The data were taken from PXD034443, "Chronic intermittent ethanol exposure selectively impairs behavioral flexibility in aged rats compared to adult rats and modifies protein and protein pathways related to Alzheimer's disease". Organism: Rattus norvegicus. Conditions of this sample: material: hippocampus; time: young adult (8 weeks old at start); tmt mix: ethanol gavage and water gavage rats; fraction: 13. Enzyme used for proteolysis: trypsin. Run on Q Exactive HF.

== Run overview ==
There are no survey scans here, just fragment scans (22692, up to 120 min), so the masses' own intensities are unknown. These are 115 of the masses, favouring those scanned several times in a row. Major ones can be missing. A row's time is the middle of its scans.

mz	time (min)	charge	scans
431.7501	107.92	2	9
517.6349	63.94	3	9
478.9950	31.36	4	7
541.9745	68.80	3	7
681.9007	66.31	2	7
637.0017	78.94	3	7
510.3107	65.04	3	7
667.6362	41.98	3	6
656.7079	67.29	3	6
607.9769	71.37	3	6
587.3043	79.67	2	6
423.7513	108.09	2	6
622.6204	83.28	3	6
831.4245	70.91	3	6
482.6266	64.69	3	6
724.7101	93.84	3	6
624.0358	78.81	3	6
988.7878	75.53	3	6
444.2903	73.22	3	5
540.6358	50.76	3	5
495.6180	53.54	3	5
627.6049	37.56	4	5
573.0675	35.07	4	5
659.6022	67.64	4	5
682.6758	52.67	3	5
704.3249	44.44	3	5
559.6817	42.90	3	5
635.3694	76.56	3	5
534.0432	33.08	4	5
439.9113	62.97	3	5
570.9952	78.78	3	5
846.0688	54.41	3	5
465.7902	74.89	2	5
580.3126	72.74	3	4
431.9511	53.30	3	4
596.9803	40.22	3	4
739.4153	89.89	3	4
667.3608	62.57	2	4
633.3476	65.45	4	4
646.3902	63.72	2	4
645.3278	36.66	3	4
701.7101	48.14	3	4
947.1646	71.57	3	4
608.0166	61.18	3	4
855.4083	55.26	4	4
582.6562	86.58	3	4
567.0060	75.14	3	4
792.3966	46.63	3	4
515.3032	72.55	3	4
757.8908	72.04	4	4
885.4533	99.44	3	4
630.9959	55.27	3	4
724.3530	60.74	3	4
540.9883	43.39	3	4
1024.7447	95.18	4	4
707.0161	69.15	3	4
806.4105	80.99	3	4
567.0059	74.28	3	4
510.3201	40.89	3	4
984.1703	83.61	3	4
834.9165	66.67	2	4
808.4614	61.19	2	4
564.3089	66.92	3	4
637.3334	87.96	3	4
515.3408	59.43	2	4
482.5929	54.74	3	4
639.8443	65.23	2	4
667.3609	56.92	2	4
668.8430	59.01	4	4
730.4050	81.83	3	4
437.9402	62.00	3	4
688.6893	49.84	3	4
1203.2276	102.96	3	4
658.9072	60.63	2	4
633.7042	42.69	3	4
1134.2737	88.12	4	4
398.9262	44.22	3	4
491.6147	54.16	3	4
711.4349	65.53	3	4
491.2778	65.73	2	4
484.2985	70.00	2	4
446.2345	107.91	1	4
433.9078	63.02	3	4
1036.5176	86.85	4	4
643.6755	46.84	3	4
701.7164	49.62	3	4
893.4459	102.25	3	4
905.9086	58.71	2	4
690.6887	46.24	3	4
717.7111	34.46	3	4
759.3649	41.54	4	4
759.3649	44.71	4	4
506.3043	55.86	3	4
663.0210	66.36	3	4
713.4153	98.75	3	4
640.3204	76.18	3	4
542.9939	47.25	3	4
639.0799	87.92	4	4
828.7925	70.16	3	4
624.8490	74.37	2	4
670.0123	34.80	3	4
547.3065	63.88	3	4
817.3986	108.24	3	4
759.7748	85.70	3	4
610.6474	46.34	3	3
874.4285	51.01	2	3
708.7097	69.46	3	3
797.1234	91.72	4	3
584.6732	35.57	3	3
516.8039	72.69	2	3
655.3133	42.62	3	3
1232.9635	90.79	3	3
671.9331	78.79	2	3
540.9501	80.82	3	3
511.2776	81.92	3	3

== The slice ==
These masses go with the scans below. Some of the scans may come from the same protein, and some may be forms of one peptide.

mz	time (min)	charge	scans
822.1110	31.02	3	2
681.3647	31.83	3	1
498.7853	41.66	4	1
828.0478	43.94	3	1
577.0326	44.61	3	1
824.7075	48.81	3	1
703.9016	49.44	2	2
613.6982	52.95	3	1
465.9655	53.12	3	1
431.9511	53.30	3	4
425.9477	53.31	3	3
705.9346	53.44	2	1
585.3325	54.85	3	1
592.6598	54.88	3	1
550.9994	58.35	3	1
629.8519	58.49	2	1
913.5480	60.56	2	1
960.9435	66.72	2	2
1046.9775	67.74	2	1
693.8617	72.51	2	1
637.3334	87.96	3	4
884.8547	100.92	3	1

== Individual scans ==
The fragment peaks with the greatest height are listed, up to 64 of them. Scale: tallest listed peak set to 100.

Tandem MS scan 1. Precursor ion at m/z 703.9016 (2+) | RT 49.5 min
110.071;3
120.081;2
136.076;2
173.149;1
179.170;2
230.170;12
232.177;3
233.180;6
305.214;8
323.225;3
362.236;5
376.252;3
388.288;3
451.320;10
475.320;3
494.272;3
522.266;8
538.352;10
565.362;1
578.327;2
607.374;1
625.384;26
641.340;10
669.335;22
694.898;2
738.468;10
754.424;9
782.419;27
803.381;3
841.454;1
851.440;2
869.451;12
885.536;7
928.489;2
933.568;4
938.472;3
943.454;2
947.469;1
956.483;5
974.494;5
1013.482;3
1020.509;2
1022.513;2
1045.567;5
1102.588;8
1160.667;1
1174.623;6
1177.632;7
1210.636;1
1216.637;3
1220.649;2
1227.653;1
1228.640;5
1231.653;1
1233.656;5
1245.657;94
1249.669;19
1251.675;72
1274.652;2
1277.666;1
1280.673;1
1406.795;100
Assignment: (+304.21)-GC(+57.02)FISSK(+304.21)
Confidence: 99%
Source protein: Junctional adhesion molecule C (Jam3, Q68FQ2)
Identified fragments:
ion	m/z
y1	451.320
y2	538.352
y3	625.384
y4	738.468
y5	885.536
y6	1045.567
b1	362.236
b2	522.266
b3	669.335
b4	782.419
b5	869.451
b6	956.483
y3-H2O	607.374
b5-H2O	851.440
b6-H2O	938.472
a2	494.272
a3	641.340
a4	754.424
a5	841.454
a6	928.489
precursor-H2O^2+	694.898
precursor	1406.795
immonium F	120.081
intact tag	305.214

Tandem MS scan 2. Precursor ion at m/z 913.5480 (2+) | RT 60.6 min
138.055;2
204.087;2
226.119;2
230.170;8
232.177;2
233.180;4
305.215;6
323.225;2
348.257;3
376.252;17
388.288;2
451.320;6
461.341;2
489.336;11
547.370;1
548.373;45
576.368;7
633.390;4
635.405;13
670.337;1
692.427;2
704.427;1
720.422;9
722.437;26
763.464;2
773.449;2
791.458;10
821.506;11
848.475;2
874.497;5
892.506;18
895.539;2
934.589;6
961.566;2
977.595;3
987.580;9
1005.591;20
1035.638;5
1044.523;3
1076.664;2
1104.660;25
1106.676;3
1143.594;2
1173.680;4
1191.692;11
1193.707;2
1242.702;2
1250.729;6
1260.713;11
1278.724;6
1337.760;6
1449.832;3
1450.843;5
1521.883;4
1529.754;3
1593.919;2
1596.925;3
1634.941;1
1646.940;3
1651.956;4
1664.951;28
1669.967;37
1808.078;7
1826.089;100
Assignment: (+304.21)-ALSGSATLVSSPK(+304.21)
Confidence: 99%
Source protein: Transmembrane and coiled-coil domain family 2 (Tmcc2, D3ZE26)
Identified fragments:
ion	m/z
y1	451.320
y2	548.373
y3	635.405
y4	722.437
y5	821.506
y6	934.589
y7	1035.638
y8	1106.676
y9	1193.707
y10	1250.729
y11	1337.760
y12	1450.843
b1	376.252
b2	489.336
b3	576.368
b4	633.390
b5	720.422
b6	791.458
b7	892.506
b8	1005.591
b9	1104.660
b10	1191.692
b11	1278.724
y4-H2O	704.427
b6-H2O	773.449
b7-H2O	874.497
b8-H2O	987.580
b10-H2O	1173.680
b11-H2O	1260.713
a1	348.257
a2	461.341
a5	692.427
a6	763.464
a8	977.595
a9	1076.664
precursor	1826.089
intact tag	305.215

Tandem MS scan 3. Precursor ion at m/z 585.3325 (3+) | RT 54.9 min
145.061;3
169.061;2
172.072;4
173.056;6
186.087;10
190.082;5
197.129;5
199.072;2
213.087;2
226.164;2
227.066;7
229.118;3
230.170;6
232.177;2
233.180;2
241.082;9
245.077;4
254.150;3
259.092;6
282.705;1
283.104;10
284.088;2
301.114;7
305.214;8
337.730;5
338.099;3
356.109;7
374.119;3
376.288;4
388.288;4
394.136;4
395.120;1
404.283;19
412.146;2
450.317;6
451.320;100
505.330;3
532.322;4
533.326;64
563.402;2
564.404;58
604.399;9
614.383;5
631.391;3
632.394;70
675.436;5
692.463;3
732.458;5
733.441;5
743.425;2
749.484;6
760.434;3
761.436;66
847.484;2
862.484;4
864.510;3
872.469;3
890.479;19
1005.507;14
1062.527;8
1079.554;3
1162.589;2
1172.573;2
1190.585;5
Assignment: (+304.21)-VEVEEDGQLK(+304.21)
Confidence: 99%
Source protein: RCG56755, isoform CRA_c (rCG_56755, A6KJM8)
Identified fragments:
ion	m/z
y1	451.320
y1^2+	226.164
y2	564.404
y2^2+	282.705
y3	692.463
y4	749.484
y5	864.510
b1	404.283
b2	533.326
b3	632.394
b4	761.436
b5	890.479
b6	1005.507
b7	1062.527
b8	1190.585
y3-NH3	675.436
y4-NH3	732.458
y5-NH3	847.484
b3-H2O	614.383
b4-H2O	743.425
b5-H2O	872.469
b8-H2O	1172.573
a1	376.288
a2	505.330
a3	604.399
a4	733.441
a5	862.484
a8	1162.589
int. DG-CO	145.061
int. DG	173.056
int. GQ	186.087
int. ED-H2O	227.066
int. EV	229.118
int. EE-H2O	241.082
int. ED	245.077
int. EE	259.092
int. DGQ	301.114
int. EED-H2O	356.109
int. EED	374.119
intact tag	305.214

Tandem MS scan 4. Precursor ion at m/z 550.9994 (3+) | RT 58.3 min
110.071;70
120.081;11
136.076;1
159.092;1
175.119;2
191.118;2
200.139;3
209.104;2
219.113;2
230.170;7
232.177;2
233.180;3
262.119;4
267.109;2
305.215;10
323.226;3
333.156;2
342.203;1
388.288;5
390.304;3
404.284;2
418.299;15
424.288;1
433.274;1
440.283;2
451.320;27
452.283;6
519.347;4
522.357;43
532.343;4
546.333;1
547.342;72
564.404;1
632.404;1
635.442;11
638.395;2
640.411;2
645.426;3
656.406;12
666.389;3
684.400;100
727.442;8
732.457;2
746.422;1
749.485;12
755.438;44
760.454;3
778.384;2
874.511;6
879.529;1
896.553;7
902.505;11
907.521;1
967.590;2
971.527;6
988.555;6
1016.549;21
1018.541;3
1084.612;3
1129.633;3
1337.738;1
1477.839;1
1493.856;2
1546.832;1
Assignment: (+304.21)-LEHAFNIAK(+304.21)
Confidence: 99%
Source protein: Dystrophin (Dmd, P11530)
Identified fragments:
ion	m/z
y1	451.320
y2	522.357
y3	635.442
y4	749.485
y5	896.553
y6	967.590
b1	418.299
b2	547.342
b3	684.400
b4	755.438
b5	902.505
b6	1016.549
b7	1129.633
y4-NH3	732.457
y5-NH3	879.529
b3-H2O	666.389
a1	390.304
a2	519.347
a3	656.406
a4	727.442
a5	874.511
a6	988.555
int. AF-CO	191.118
int. HA	209.104
int. AF	219.113
int. FN	262.119
int. EH	267.109
int. AFN	333.156
immonium H	110.071
immonium F	120.081
intact tag	305.215

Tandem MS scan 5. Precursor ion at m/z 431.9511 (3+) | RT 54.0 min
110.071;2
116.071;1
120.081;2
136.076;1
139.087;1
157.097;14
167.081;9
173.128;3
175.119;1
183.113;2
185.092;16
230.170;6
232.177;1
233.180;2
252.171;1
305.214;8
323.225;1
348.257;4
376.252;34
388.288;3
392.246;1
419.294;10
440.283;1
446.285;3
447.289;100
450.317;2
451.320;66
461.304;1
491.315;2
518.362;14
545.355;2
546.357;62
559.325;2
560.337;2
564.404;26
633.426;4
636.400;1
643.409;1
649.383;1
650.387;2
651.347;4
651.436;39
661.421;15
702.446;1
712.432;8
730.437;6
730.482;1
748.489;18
Assignment: (+304.21)-AAVPSIK(+304.21)
Confidence: 99%
Source protein: Phosphoglycerate kinase 1 (Pgk1, P16617)
Identified fragments:
ion	m/z
y1	451.320
y2	564.404
y3	651.436
y4	748.489
b1	376.252
b2	447.289
b3	546.357
b4	643.409
b5	730.437
y3-H2O	633.426
y4-H2O	730.482
b5-H2O	712.432
a1	348.257
a2	419.294
a3	518.362
a5	702.446
int. PS-CO	157.097
int. PS-H2O	167.081
int. PS	185.092
intact tag	305.214

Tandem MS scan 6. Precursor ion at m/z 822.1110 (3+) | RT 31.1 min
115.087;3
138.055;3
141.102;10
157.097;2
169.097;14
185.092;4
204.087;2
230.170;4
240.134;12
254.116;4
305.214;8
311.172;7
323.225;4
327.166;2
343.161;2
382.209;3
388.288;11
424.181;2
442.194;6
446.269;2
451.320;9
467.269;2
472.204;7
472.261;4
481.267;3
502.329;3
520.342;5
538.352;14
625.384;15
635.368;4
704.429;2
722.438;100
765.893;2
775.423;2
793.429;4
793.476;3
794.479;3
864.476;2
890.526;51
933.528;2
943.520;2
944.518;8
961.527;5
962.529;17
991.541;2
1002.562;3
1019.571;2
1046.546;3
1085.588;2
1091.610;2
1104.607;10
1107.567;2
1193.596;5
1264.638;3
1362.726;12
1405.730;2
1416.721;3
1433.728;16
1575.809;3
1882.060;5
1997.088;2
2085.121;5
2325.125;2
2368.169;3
Assignment: unknown

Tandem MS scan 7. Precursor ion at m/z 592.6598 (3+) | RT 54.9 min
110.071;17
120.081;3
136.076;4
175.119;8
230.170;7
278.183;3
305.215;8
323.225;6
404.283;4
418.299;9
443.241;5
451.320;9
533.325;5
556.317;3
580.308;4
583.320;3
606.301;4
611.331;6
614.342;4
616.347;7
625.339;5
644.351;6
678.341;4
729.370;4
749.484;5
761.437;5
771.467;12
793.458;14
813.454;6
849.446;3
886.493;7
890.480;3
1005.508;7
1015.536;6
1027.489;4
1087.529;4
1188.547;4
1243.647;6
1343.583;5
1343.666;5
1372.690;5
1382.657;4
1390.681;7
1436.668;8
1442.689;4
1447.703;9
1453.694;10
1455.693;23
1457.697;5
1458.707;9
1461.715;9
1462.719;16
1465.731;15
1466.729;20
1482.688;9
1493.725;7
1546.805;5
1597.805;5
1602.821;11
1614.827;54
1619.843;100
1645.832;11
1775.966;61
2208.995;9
Assignment: (+304.21)-VEVEEDGQLK(+304.21) plus a sodium ion in place of a proton (+21.982 Da), site not determined
Confidence: 40%
Source protein: RCG56755, isoform CRA_c (rCG_56755, A6KJM8), if the peptide is right
Identified fragments:
ion	m/z
y1	451.320
y4	749.484
y5	886.493
y6	1015.536
y8	1243.647
y9	1372.690
b1	404.283
b2	533.325
b4	761.437
b5	890.480
b6	1027.489
y9-NH3^2+	678.341
precursor	1775.966
intact tag	305.215

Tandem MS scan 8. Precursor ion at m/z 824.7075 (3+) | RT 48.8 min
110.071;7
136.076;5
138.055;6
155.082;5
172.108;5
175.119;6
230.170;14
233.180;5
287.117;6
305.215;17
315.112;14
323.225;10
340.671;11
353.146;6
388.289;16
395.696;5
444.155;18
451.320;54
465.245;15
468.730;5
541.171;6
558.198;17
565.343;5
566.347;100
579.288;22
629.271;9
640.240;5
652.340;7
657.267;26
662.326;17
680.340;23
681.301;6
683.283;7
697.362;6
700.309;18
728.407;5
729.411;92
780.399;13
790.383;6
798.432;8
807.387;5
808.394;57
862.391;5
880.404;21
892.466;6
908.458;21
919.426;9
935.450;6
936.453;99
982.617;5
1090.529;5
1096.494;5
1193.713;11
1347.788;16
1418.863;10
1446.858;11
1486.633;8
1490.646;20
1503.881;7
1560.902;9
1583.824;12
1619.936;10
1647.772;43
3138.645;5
Assignment: (+304.21)-C(+57.02)NTQQPGC(+57.02)ENVC(+47.98)YDK(+304.21)
Confidence: 90%
Source protein: Gap junction alpha-1 protein (Gja1, P08050)
Identified fragments:
ion	m/z
y1	451.320
y2	566.347
y3	729.411
y4	880.404
b1	465.245
b2	579.288
b3	680.340
b4	808.394
b5	936.453
b7	1090.529
y4-H2O	862.391
y8-NH3^2+	683.283
b3-H2O	662.326
b4-H2O	790.383
b5-NH3	919.426
a3	652.340
a4	780.399
a5	908.458
int. PG	155.082
int. PGC(+57.02)	315.112
int. PGC(+57.02)E	444.155
int. PGC(+57.02)EN	558.198
int. PGC(+57.02)ENV	657.267
immonium Y	136.076
intact tag	305.215

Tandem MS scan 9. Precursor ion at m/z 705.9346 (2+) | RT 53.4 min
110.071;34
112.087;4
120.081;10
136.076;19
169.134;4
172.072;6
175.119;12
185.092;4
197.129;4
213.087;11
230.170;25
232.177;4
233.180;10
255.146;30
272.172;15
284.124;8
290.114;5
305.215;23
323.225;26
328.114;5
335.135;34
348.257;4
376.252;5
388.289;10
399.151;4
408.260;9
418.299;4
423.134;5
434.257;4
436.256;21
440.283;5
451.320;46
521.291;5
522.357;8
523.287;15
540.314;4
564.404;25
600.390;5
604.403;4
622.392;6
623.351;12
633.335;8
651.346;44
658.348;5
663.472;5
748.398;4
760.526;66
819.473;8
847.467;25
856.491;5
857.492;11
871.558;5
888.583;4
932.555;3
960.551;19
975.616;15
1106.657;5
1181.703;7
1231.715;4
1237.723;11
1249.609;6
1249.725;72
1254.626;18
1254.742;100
Assignment: (+304.21)-MSQPVLK(+304.21)
Confidence: 99%
Source protein: Rho guanine nucleotide exchange factor 26 (Arhgef26, D4A1D2)
Identified fragments:
ion	m/z
y1	451.320
y2	564.404
y3	663.472
y4	760.526
y5	888.583
y6	975.616
b1	436.256
b2	523.287
b3	651.346
b4	748.398
b5	847.467
b6	960.551
y5-NH3	871.558
b3-H2O	633.335
a1	408.260
a3	623.351
a5	819.473
a6	932.555
intact tag	305.215

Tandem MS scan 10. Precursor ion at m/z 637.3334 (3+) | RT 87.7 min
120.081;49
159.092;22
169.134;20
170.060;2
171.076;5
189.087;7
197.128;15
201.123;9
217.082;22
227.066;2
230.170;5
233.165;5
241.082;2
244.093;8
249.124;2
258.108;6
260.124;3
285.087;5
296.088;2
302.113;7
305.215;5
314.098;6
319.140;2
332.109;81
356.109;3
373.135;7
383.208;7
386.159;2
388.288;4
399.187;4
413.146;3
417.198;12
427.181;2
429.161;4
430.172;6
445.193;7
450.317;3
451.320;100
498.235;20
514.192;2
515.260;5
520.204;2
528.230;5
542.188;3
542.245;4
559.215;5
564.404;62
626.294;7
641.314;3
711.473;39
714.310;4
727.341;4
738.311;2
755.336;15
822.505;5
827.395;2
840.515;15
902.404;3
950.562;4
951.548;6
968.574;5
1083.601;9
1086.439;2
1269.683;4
Assignment: TDDIPVWDQEFLK(+304.21)
Confidence: 99%
Source protein: S-phase kinase-associated protein 1 (Skp1, Q6PEC4)
Identified fragments:
ion	m/z
y1	451.320
y2	564.404
y3	711.473
y4	840.515
y5	968.574
y6	1083.601
y7	1269.683
b2	217.082
b3	332.109
b4	445.193
b5	542.245
b6	641.314
b7	827.395
y4-H2O	822.505
y5-H2O	950.562
y5-NH3	951.548
b3-H2O	314.098
b4-H2O	427.181
a2	189.087
a4	417.198
int. PV-CO	169.134
int. PV	197.128
int. DQ	244.093
int. QE	258.108
int. WD	302.113
int. DQE	373.135
int. PVW	383.208
int. WDQ	430.172
int. PVWD	498.235
int. DQEF	520.204
int. WDQE	559.215
int. PVWDQ	626.294
int. PVWDQE	755.336
immonium F	120.081
immonium W	159.092
intact tag	305.215

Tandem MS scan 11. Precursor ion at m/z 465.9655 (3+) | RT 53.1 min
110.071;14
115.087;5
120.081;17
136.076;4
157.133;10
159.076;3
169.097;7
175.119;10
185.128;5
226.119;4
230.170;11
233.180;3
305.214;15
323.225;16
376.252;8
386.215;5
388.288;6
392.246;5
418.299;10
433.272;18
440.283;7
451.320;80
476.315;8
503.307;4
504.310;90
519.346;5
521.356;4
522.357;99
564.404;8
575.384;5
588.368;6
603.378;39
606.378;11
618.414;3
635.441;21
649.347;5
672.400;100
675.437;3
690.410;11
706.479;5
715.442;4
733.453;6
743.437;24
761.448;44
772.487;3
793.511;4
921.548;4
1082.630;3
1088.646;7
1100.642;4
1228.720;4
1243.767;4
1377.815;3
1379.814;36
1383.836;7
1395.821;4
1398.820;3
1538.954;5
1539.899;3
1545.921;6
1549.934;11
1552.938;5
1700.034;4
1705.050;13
Assignment: (+304.21)-AGAVSALAK(+304.21)
Confidence: 99%
Source protein: Coatomer subunit gamma-1 (Copg1, Q4AEF8)
Identified fragments:
ion	m/z
y1	451.320
y2	522.357
y3	635.441
y4	706.479
y5	793.511
b1	376.252
b2	433.272
b3	504.310
b4	603.378
b5	690.410
b6	761.448
y3-NH3	618.414
b5-H2O	672.400
b6-H2O	743.437
a3	476.315
a4	575.384
a6	733.453
int. AL-CO	157.133
int. SA	159.076
int. AL	185.128
intact tag	305.214

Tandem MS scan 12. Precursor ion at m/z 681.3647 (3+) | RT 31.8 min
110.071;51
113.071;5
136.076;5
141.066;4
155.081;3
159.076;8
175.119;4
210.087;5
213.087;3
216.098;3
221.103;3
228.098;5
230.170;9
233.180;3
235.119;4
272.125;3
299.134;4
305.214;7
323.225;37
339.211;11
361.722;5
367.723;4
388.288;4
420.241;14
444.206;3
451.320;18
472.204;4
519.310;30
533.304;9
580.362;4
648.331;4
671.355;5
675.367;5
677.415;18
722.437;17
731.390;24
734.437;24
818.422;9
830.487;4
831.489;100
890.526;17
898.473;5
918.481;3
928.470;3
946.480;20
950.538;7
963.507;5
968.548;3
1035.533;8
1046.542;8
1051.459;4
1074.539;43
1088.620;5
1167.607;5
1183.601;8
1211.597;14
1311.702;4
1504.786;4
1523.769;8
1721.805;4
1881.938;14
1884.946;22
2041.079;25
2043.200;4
Assignment: (+304.21)-DVPDSQQHPGPEK(+304.21)
Confidence: 99%
Source protein: Bromodomain containing 4 (Brd4, D3ZGX8)
Identified fragments:
ion	m/z
y1	451.320
y2	580.362
y3	677.415
y3^2+	339.211
y4	734.437
y4^2+	367.723
y5	831.489
y6	968.548
y9	1311.702
y11	1523.769
b1	420.241
b2	519.310
b4	731.390
b5	818.422
b6	946.480
b7	1074.539
b8	1211.597
y6-H2O	950.538
b6-H2O	928.470
a6	918.481
a7	1046.542
a8	1183.601
precursor-H2O^3+	675.367
int. PG	155.081
int. PD	213.087
int. SQ	216.098
int. HP	235.119
immonium H	110.071
intact tag	305.214

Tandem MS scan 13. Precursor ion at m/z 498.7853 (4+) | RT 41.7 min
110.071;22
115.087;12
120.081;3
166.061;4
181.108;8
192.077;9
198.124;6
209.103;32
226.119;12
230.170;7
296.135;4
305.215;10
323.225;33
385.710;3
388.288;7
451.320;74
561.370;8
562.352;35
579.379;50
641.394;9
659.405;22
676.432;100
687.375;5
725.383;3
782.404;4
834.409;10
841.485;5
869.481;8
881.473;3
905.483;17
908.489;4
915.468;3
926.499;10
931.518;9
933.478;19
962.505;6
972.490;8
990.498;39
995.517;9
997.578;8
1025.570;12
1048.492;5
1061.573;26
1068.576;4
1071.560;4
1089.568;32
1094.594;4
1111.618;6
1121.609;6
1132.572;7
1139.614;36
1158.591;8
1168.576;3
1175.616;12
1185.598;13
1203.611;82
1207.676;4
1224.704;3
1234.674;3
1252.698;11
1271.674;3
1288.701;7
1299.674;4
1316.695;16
Assignment: (+304.21)-AHSSM(+15.99)VGVNLPQK(+304.21)
Confidence: 98%
Source protein: Phosphoglycerate kinase 1 (Pgk1, P16617)
Identified fragments:
ion	m/z
y1	451.320
y2	579.379
y3	676.432
b4	687.375
b5	834.409
b6	933.478
b7	990.498
b8	1089.568
b9	1203.611
b10	1316.695
y2-H2O	561.370
y2-NH3	562.352
y3-NH3	659.405
b6-CH4SO	869.481
b6-H2O	915.468
b7-CH4SO	926.499
b7-H2O	972.490
b8-CH4SO	1025.570
b8-H2O	1071.560
b9-CH4SO	1139.614
b9-H2O	1185.598
b10-CH4SO	1252.698
b10-NH3	1299.674
a6	905.483
a7	962.505
a8	1061.573
a9	1175.616
a10	1288.701
int. PQ-CO	198.124
int. PQ	226.119
immonium H	110.071
intact tag	305.215

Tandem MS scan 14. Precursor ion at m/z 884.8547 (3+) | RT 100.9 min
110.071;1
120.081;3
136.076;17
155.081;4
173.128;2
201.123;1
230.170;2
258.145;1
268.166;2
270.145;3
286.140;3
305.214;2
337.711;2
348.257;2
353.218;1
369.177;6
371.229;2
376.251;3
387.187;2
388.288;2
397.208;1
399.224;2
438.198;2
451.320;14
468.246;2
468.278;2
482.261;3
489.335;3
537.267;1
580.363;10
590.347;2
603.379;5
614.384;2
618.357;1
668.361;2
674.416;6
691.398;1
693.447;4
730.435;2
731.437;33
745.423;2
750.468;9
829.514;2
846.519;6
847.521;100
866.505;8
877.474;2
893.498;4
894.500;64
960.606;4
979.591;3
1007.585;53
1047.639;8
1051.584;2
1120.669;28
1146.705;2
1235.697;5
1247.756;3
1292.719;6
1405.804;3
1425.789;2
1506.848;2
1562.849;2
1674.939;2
Assignment: (+304.21)-ALNAGYILN(+0.98)GLTVSIPGLEK(+304.21)
Confidence: 99%
Source protein: Coatomer subunit gamma-1 (Copg1, Q4AEF8)
Identified fragments:
ion	m/z
y1	451.320
y2	580.363
y3	693.447
y4	750.468
y5	847.521
y6	960.606
y7	1047.639
y8	1146.705
y9	1247.756
b1	376.251
b2	489.335
b3	603.379
b4	674.416
b5	731.437
b6	894.500
b7	1007.585
b8	1120.669
b9	1235.697
b10	1292.719
b11	1405.804
b12	1506.848
y5-H2O	829.514
b6-NH3	877.474
b14-H2O	1674.939
a1	348.257
a6	866.505
a7	979.591
int. PG	155.081
int. TV-CO	173.128
int. TV	201.123
int. IPG	268.166
int. LN(+0.98)G	286.140
int. GLTV	371.229
int. N(+0.98)GLT	387.187
int. PGLE	397.208
int. ILN(+0.98)G	399.224
immonium Y	136.076
intact tag	305.214

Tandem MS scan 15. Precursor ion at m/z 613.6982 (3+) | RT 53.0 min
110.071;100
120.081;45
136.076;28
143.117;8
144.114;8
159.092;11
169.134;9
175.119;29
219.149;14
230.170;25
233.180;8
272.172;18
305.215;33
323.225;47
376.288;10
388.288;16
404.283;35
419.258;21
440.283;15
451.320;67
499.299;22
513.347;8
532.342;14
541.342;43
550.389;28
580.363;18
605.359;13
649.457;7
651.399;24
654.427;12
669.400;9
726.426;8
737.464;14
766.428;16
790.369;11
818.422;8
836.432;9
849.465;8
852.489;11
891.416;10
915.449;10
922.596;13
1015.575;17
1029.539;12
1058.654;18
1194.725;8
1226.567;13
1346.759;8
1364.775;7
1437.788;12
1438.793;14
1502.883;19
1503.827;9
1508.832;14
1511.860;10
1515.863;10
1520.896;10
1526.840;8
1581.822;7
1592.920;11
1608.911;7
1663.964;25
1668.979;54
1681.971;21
Assignment: no confident match

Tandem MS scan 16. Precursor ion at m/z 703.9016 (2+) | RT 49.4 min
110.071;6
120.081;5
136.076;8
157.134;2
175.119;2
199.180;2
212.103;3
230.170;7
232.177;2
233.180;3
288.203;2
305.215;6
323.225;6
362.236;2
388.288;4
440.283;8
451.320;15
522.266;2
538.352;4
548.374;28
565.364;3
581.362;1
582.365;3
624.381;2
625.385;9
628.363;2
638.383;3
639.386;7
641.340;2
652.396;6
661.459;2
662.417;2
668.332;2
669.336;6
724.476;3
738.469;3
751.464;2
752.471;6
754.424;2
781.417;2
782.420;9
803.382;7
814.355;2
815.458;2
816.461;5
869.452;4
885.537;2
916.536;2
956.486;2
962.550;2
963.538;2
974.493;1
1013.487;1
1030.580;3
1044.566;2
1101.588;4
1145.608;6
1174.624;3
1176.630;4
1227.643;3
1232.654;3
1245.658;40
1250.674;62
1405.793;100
The same precursor as scan 1 and at about the same time. Recurring here: scan 1's b4, b5, b6, y1, y2, y3, y4 and y5.
Assignment: (+304.21)-GC(+57.02)FISSK(+304.21)
Confidence: 90%
Source protein: Junctional adhesion molecule C (Jam3, Q68FQ2)
Identified fragments:
ion	m/z
y1	451.320
y2	538.352
y3	625.385
y4	738.469
y5	885.537
b1	362.236
b2	522.266
b3	669.336
b4	782.420
b5	869.452
b6	956.486
a3	641.340
a4	754.424
immonium F	120.081
intact tag	305.215

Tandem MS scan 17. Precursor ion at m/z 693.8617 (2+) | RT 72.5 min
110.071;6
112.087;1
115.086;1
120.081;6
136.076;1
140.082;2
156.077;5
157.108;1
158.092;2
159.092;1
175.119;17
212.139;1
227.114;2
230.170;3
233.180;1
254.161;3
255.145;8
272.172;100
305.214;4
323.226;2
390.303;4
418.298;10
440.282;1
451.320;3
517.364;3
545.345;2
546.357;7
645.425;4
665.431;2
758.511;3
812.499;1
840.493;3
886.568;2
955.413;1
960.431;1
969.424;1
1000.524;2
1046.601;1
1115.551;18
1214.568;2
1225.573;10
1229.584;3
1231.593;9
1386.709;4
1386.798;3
Assignment: (+304.21)-LQFFC(+57.02)DPR
Confidence: 99%
Source protein: Acylglycerol kinase, mitochondrial (Agk, D3Z9L0)
Identified fragments:
ion	m/z
y1	175.119
y2	272.172
y7	969.424
b1	418.298
b2	546.357
b4	840.493
b5	1000.524
b6	1115.551
y1-H2O	157.108
y1-NH3	158.092
y2-H2O	254.161
y2-NH3	255.145
a1	390.303
a3	665.431
a4	812.499
precursor	1386.709
immonium R-NH3	112.087
immonium F	120.081
intact tag	305.214

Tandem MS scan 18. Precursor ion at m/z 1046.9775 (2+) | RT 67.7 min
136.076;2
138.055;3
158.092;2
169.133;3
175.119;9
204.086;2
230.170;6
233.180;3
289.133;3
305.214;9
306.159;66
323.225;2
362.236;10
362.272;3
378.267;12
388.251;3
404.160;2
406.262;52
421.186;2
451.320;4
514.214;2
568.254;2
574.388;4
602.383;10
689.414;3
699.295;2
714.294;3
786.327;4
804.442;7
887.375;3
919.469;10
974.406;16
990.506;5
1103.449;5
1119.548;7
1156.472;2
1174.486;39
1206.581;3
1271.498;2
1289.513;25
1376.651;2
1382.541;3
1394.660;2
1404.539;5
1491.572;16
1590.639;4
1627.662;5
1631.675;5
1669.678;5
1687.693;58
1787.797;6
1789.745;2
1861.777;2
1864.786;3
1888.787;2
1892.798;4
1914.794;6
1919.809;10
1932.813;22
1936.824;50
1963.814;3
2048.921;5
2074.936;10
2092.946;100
Assignment: (+304.21)-TPVSDDAESTSMFDMR
Confidence: 99%
Source protein: LIM and calponin homology domains 1 (Limch1, A0A8I5XVC5)
Identified fragments:
ion	m/z
y1	175.119
y2	306.159
y3	421.186
y4	568.254
y5	699.295
y6	786.327
y7	887.375
y8	974.406
y9	1103.449
y10	1174.486
y11	1289.513
y12	1404.539
y13	1491.572
y14	1590.639
y15	1687.693
b1	406.262
b3	602.383
b4	689.414
b5	804.442
b6	919.469
b7	990.506
b8	1119.548
b9	1206.581
b11	1394.660
b14	1787.797
y1-NH3	158.092
y2-NH3	289.133
y3-NH3	404.160
y10-H2O	1156.472
y11-H2O	1271.498
y15-H2O	1669.678
b11-H2O	1376.651
a1	378.267
a3	574.388
precursor	2092.946
int. PVSDD	514.214
intact tag	305.214

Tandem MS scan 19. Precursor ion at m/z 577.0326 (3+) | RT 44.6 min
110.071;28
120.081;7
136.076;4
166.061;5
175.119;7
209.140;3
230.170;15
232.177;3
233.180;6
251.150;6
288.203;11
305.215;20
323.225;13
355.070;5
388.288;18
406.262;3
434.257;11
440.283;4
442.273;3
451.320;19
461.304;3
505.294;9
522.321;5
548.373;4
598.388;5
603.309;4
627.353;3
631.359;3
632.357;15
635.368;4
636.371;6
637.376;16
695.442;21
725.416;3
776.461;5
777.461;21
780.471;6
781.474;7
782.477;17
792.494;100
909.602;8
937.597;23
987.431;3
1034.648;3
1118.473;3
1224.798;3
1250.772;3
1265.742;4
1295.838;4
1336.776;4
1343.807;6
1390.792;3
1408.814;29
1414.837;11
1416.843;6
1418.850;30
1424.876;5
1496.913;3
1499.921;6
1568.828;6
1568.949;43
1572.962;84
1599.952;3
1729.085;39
Assignment: (+304.21)-EAK(+304.21)PPFK(+304.21)
Confidence: 99%
Source protein: RCG45278, isoform CRA_a (Jcad, A6K9F8)
Identified fragments:
ion	m/z
y1	451.320
y2	598.388
y3	695.442
y4	792.494
y5	1224.798
y6	1295.838
b1	434.257
b2	505.294
b3	937.597
b4	1034.648
a1	406.262
a3	909.602
precursor	1729.085
immonium F	120.081
intact tag	305.215

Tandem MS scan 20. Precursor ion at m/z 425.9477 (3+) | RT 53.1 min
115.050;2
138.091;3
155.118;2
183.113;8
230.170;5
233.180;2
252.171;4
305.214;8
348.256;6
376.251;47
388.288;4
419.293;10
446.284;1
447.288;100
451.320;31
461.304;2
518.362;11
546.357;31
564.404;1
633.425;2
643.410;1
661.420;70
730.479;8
Compared with scan 5, this peptide measures about 18.01 Da lighter. Recurring here: scan 5's b1, b2, b3, b4, y1 and y2. Moved by the same mass: that scan's y3 to 633.425, y4 to 730.479.
Assignment: (+304.21)-AAVPS(-18.01)IK(+304.21)
Confidence: 90%
Source protein: Phosphoglycerate kinase 1 (Pgk1, P16617)
Identified fragments:
ion	m/z
y1	451.320
y2	564.404
y3	633.425
y4	730.479
b1	376.251
b2	447.288
b3	546.357
b4	643.410
a1	348.256
a2	419.293
a3	518.362
int. S(-18.01)I-CO	155.118
int. S(-18.01)I	183.113
intact tag	305.214

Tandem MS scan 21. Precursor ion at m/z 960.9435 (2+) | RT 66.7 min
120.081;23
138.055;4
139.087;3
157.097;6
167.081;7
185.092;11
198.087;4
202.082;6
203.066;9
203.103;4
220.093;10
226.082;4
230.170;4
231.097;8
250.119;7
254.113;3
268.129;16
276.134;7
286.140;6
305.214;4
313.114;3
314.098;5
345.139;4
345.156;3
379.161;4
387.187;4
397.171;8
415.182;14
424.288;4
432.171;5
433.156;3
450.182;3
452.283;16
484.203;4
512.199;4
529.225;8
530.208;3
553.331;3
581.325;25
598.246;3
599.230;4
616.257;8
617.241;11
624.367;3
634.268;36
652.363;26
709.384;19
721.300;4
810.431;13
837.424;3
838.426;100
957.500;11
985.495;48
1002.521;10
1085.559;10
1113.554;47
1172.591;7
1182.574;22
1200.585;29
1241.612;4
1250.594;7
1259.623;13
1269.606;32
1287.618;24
Assignment: (+304.21)-FEAGEFQSSPSTENS
Confidence: 99%
Source protein: Cytochrome c oxidase assembly factor 6 (Coa6, A0ABK0LE58)
Identified fragments:
ion	m/z
y2	220.093
y4	450.182
y6	634.268
y7	721.300
b1	452.283
b2	581.325
b3	652.363
b4	709.384
b5	838.426
b6	985.495
b7	1113.554
b8	1200.585
b9	1287.618
y2-H2O	202.082
y2-NH3	203.066
y4-H2O	432.171
y4-NH3	433.156
y6-H2O	616.257
y6-NH3	617.241
b8-H2O	1182.574
b9-H2O	1269.606
a1	424.288
a2	553.331
a3	624.367
a5	810.431
a6	957.500
a7	1085.559
a8	1172.591
a9	1259.623
int. SP-CO	157.097
int. SP-H2O	167.081
int. SP	185.092
int. TE-CO	203.103
int. TE	231.097
int. PST-H2O	268.129
int. FQ	276.134
int. PST	286.140
int. TEN	345.139
int. PSTE	415.182
int. PSTEN	529.225
immonium F	120.081
intact tag	305.214

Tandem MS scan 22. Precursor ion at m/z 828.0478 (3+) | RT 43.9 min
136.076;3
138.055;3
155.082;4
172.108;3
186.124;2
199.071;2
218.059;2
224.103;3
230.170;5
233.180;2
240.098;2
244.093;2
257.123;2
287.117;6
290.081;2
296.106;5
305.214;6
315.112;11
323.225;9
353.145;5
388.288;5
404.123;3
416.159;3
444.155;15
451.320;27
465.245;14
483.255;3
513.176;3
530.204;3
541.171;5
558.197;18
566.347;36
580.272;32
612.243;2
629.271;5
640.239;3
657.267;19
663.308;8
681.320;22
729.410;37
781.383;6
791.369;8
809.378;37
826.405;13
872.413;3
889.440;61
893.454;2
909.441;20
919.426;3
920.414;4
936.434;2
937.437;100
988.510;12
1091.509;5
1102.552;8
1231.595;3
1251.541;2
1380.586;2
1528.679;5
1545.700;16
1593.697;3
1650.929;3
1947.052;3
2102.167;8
Against scan 8, this peptide measures about 10.02 Da heavier. Recurring here: that scan's b1, y1, y2 and y3.
Assignment: (+304.21)-C(+57.02)N(+0.98)TQQPGC(+57.02)ENVC(+57.02)YDK(+304.21)
Confidence: 99%
Source protein: Gap junction alpha-1 protein (Gja1, P08050)
Identified fragments:
ion	m/z
y1	451.320
y2	566.347
y3	729.410
y4	889.440
y5	988.510
y6	1102.552
y7	1231.595
y10	1545.700
b1	465.245
b2	580.272
b3	681.320
b4	809.378
b5	937.437
b7	1091.509
b8	1251.541
b9	1380.586
b11	1593.697
y4-NH3	872.413
y10-NH3	1528.679
b3-H2O	663.308
b4-H2O	791.369
b5-H2O	919.426
b5-NH3	920.414
a4	781.383
a5	909.441
int. PG	155.082
int. GC(+57.02)	218.059
int. EN	244.093
int. QQ	257.123
int. C(+57.02)E	290.081
int. PGC(+57.02)	315.112
int. C(+57.02)EN	404.123
int. PGC(+57.02)E	444.155
int. PGC(+57.02)EN	558.197
int. PGC(+57.02)ENV	657.267
immonium Y	136.076
intact tag	305.214

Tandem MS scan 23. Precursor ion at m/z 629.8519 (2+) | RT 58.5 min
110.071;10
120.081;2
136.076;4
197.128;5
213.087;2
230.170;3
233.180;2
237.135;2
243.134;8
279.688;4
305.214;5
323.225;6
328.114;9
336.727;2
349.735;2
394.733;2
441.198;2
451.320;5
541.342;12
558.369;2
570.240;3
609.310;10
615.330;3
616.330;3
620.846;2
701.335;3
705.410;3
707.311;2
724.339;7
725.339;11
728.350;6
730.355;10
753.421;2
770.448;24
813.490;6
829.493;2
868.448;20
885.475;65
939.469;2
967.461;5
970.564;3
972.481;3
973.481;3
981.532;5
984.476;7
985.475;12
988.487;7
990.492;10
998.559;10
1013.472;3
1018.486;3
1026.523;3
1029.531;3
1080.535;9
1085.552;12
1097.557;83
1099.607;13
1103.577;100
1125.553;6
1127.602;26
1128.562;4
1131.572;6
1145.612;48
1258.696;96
Assignment: (+304.21)-PRPDDLEI
Confidence: 98%
Source protein: Gap junction alpha-1 protein (Gja1, P08050)
Identified fragments:
ion	m/z
y6	701.335
b2	558.369
b4	770.448
b5	885.475
b6	998.559
b7	1127.602
y2-H2O	243.134
b2-NH3	541.342
b4-NH3	753.421
b5-NH3	868.448
b6-NH3	981.532
a6	970.564
a7	1099.607
precursor-H2O^2+	620.846
precursor	1258.696
int. PDD	328.114
int. PDDL	441.198
int. PDDLE	570.240
intact tag	305.214

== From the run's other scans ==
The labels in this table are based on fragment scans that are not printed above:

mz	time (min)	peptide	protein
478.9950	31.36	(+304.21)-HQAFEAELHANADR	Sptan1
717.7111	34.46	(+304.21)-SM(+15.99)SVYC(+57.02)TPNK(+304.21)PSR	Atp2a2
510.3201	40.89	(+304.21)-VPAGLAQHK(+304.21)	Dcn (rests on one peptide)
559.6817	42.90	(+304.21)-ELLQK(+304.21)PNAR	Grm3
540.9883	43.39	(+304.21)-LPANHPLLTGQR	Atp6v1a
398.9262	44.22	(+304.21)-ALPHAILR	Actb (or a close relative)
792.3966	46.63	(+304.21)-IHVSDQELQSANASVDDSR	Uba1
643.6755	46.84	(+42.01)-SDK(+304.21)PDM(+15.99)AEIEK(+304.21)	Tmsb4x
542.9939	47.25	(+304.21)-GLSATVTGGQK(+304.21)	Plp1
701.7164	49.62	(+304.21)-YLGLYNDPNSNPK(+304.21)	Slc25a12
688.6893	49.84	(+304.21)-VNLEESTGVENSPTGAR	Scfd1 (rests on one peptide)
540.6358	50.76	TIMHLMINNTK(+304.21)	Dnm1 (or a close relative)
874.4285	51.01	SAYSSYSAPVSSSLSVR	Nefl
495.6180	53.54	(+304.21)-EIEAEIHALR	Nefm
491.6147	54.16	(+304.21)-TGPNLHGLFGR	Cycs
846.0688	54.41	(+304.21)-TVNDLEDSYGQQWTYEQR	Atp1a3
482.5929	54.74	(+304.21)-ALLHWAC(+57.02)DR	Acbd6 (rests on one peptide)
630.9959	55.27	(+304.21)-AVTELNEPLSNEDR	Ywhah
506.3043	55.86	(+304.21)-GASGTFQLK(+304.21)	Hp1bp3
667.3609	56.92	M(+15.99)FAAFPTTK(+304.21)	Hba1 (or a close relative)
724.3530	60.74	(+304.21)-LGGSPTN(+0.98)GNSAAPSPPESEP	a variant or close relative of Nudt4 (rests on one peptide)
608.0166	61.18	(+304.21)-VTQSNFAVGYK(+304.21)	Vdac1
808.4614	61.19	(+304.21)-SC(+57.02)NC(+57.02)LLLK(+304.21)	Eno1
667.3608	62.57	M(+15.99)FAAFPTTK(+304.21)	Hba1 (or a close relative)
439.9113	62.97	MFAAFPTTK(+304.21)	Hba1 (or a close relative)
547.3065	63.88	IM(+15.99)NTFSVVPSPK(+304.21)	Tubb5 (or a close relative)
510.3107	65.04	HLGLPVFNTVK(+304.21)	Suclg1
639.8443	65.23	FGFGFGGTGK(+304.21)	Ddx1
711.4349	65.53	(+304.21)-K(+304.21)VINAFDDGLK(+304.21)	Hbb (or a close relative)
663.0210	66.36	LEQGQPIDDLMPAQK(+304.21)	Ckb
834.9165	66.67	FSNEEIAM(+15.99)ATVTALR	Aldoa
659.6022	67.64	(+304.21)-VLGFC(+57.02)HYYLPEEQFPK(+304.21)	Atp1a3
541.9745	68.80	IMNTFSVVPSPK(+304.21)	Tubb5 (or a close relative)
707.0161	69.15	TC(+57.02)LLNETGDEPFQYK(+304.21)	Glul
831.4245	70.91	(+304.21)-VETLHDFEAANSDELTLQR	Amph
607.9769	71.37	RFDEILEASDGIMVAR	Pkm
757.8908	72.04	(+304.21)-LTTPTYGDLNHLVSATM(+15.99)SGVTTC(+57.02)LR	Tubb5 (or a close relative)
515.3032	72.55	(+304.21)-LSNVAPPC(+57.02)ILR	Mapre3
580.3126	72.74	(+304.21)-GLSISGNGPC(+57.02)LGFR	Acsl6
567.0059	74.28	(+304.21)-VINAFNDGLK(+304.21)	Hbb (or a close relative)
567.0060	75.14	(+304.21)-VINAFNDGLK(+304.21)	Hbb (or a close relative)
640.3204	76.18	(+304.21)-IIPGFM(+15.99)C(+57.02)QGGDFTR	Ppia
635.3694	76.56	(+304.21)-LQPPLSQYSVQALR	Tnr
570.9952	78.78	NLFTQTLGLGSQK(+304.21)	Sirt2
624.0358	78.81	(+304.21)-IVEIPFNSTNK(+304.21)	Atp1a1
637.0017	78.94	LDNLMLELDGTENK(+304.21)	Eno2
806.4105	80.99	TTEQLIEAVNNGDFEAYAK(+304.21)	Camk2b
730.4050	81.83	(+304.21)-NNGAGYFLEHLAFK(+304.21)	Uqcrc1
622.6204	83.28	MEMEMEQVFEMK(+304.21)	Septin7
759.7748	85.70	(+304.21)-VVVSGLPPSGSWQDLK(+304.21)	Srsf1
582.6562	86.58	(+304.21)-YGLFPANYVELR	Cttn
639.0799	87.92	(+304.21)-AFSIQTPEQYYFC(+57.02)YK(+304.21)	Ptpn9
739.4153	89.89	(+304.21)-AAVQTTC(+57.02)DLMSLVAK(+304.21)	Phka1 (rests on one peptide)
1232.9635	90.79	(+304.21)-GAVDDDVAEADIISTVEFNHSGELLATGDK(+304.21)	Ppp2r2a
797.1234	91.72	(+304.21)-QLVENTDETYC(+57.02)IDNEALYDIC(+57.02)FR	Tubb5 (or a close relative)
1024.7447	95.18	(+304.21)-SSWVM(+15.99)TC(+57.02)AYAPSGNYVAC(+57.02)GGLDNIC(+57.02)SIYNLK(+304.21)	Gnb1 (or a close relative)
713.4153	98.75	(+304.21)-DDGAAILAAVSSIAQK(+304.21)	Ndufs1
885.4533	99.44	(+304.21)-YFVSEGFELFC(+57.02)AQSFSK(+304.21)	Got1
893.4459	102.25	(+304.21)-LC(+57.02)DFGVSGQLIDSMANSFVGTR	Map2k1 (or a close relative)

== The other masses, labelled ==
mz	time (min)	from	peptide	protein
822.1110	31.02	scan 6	unlabelled	-
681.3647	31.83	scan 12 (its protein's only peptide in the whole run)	(+304.21)-DVPDSQQHPGPEK(+304.21)	Brd4 (rests on one peptide)
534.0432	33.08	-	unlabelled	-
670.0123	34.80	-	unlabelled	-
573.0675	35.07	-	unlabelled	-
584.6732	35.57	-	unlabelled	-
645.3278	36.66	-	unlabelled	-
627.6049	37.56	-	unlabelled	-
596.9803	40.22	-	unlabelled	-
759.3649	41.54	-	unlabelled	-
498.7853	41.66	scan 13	(+304.21)-AHSSM(+15.99)VGVNLPQK(+304.21)	Pgk1
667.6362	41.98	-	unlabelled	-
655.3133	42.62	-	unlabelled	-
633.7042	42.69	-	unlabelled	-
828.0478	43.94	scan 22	(+304.21)-C(+57.02)N(+0.98)TQQPGC(+57.02)ENVC(+57.02)YDK(+304.21)	Gja1
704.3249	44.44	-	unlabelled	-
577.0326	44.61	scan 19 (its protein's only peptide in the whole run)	(+304.21)-EAK(+304.21)PPFK(+304.21)	Jcad (rests on one peptide)
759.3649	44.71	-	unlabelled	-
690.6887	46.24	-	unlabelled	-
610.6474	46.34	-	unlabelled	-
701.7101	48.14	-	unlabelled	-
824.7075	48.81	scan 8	(+304.21)-C(+57.02)NTQQPGC(+57.02)ENVC(+47.98)YDK(+304.21)	Gja1
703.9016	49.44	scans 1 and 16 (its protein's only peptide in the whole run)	(+304.21)-GC(+57.02)FISSK(+304.21)	Jam3 (rests on one peptide)
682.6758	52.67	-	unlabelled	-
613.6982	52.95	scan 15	unlabelled	-
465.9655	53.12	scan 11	(+304.21)-AGAVSALAK(+304.21)	Copg1
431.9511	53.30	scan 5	(+304.21)-AAVPSIK(+304.21)	Pgk1
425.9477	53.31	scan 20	(+304.21)-AAVPS(-18.01)IK(+304.21)	Pgk1
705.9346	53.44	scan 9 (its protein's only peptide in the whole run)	(+304.21)-MSQPVLK(+304.21)	Arhgef26 (rests on one peptide)
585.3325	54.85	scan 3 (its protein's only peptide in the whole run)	(+304.21)-VEVEEDGQLK(+304.21)	RCG56755, isoform CRA_c (A6KJM8) (rests on one peptide)
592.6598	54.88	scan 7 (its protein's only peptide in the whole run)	(+304.21)-VEVEEDGQLK(+304.21) plus a sodium ion in place of a proton (+21.982 Da), site not determined (only a guess)	RCG56755, isoform CRA_c (A6KJM8), if the peptide is right (rests on one peptide)
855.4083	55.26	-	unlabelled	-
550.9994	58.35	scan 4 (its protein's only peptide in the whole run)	(+304.21)-LEHAFNIAK(+304.21)	Dmd (rests on one peptide)
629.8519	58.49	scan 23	(+304.21)-PRPDDLEI	Gja1
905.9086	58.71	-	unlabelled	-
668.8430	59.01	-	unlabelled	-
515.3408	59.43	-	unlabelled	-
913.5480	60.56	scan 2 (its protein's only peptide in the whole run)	(+304.21)-ALSGSATLVSSPK(+304.21)	Tmcc2 (rests on one peptide)
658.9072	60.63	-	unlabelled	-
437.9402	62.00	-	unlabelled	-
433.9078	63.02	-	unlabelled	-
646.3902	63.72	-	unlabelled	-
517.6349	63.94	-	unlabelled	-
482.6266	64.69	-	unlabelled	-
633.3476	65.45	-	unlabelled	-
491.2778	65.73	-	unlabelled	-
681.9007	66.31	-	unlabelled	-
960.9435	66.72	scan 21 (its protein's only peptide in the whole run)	(+304.21)-FEAGEFQSSPSTENS	Coa6 (rests on one peptide)
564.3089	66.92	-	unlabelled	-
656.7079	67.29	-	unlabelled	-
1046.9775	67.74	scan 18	(+304.21)-TPVSDDAESTSMFDMR	Limch1
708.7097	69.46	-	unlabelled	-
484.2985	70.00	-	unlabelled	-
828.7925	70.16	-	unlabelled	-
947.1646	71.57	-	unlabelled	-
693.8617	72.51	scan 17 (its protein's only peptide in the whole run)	(+304.21)-LQFFC(+57.02)DPR	Agk (rests on one peptide)
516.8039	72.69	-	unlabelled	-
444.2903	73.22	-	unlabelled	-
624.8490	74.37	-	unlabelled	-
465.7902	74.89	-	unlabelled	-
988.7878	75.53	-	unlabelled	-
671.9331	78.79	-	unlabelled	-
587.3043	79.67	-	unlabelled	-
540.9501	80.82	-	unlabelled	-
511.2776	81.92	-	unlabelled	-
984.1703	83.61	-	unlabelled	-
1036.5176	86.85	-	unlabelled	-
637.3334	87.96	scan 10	TDDIPVWDQEFLK(+304.21)	Skp1
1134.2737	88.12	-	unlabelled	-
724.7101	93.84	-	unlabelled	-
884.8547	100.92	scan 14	(+304.21)-ALNAGYILN(+0.98)GLTVSIPGLEK(+304.21)	Copg1
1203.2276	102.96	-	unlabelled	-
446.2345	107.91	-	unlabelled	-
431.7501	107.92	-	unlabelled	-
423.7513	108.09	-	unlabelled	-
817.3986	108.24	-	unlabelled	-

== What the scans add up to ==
- Scans 5, 13 and 20: 2 peptides of Phosphoglycerate kinase 1 (Pgk1, P16617). These scans cover residues 42-48 and 172-184 of its 417 residues.
- Scans 8, 22 and 23: 2 peptides of Gap junction alpha-1 protein (Gja1, P08050). These scans cover residues 54-68 and 375-382 of its 382 residues.
- Scans 11 and 14: 2 peptides of Coatomer subunit gamma-1 (Copg1, Q4AEF8). These scans cover residues 489-497 and 541-560 of its 874 residues.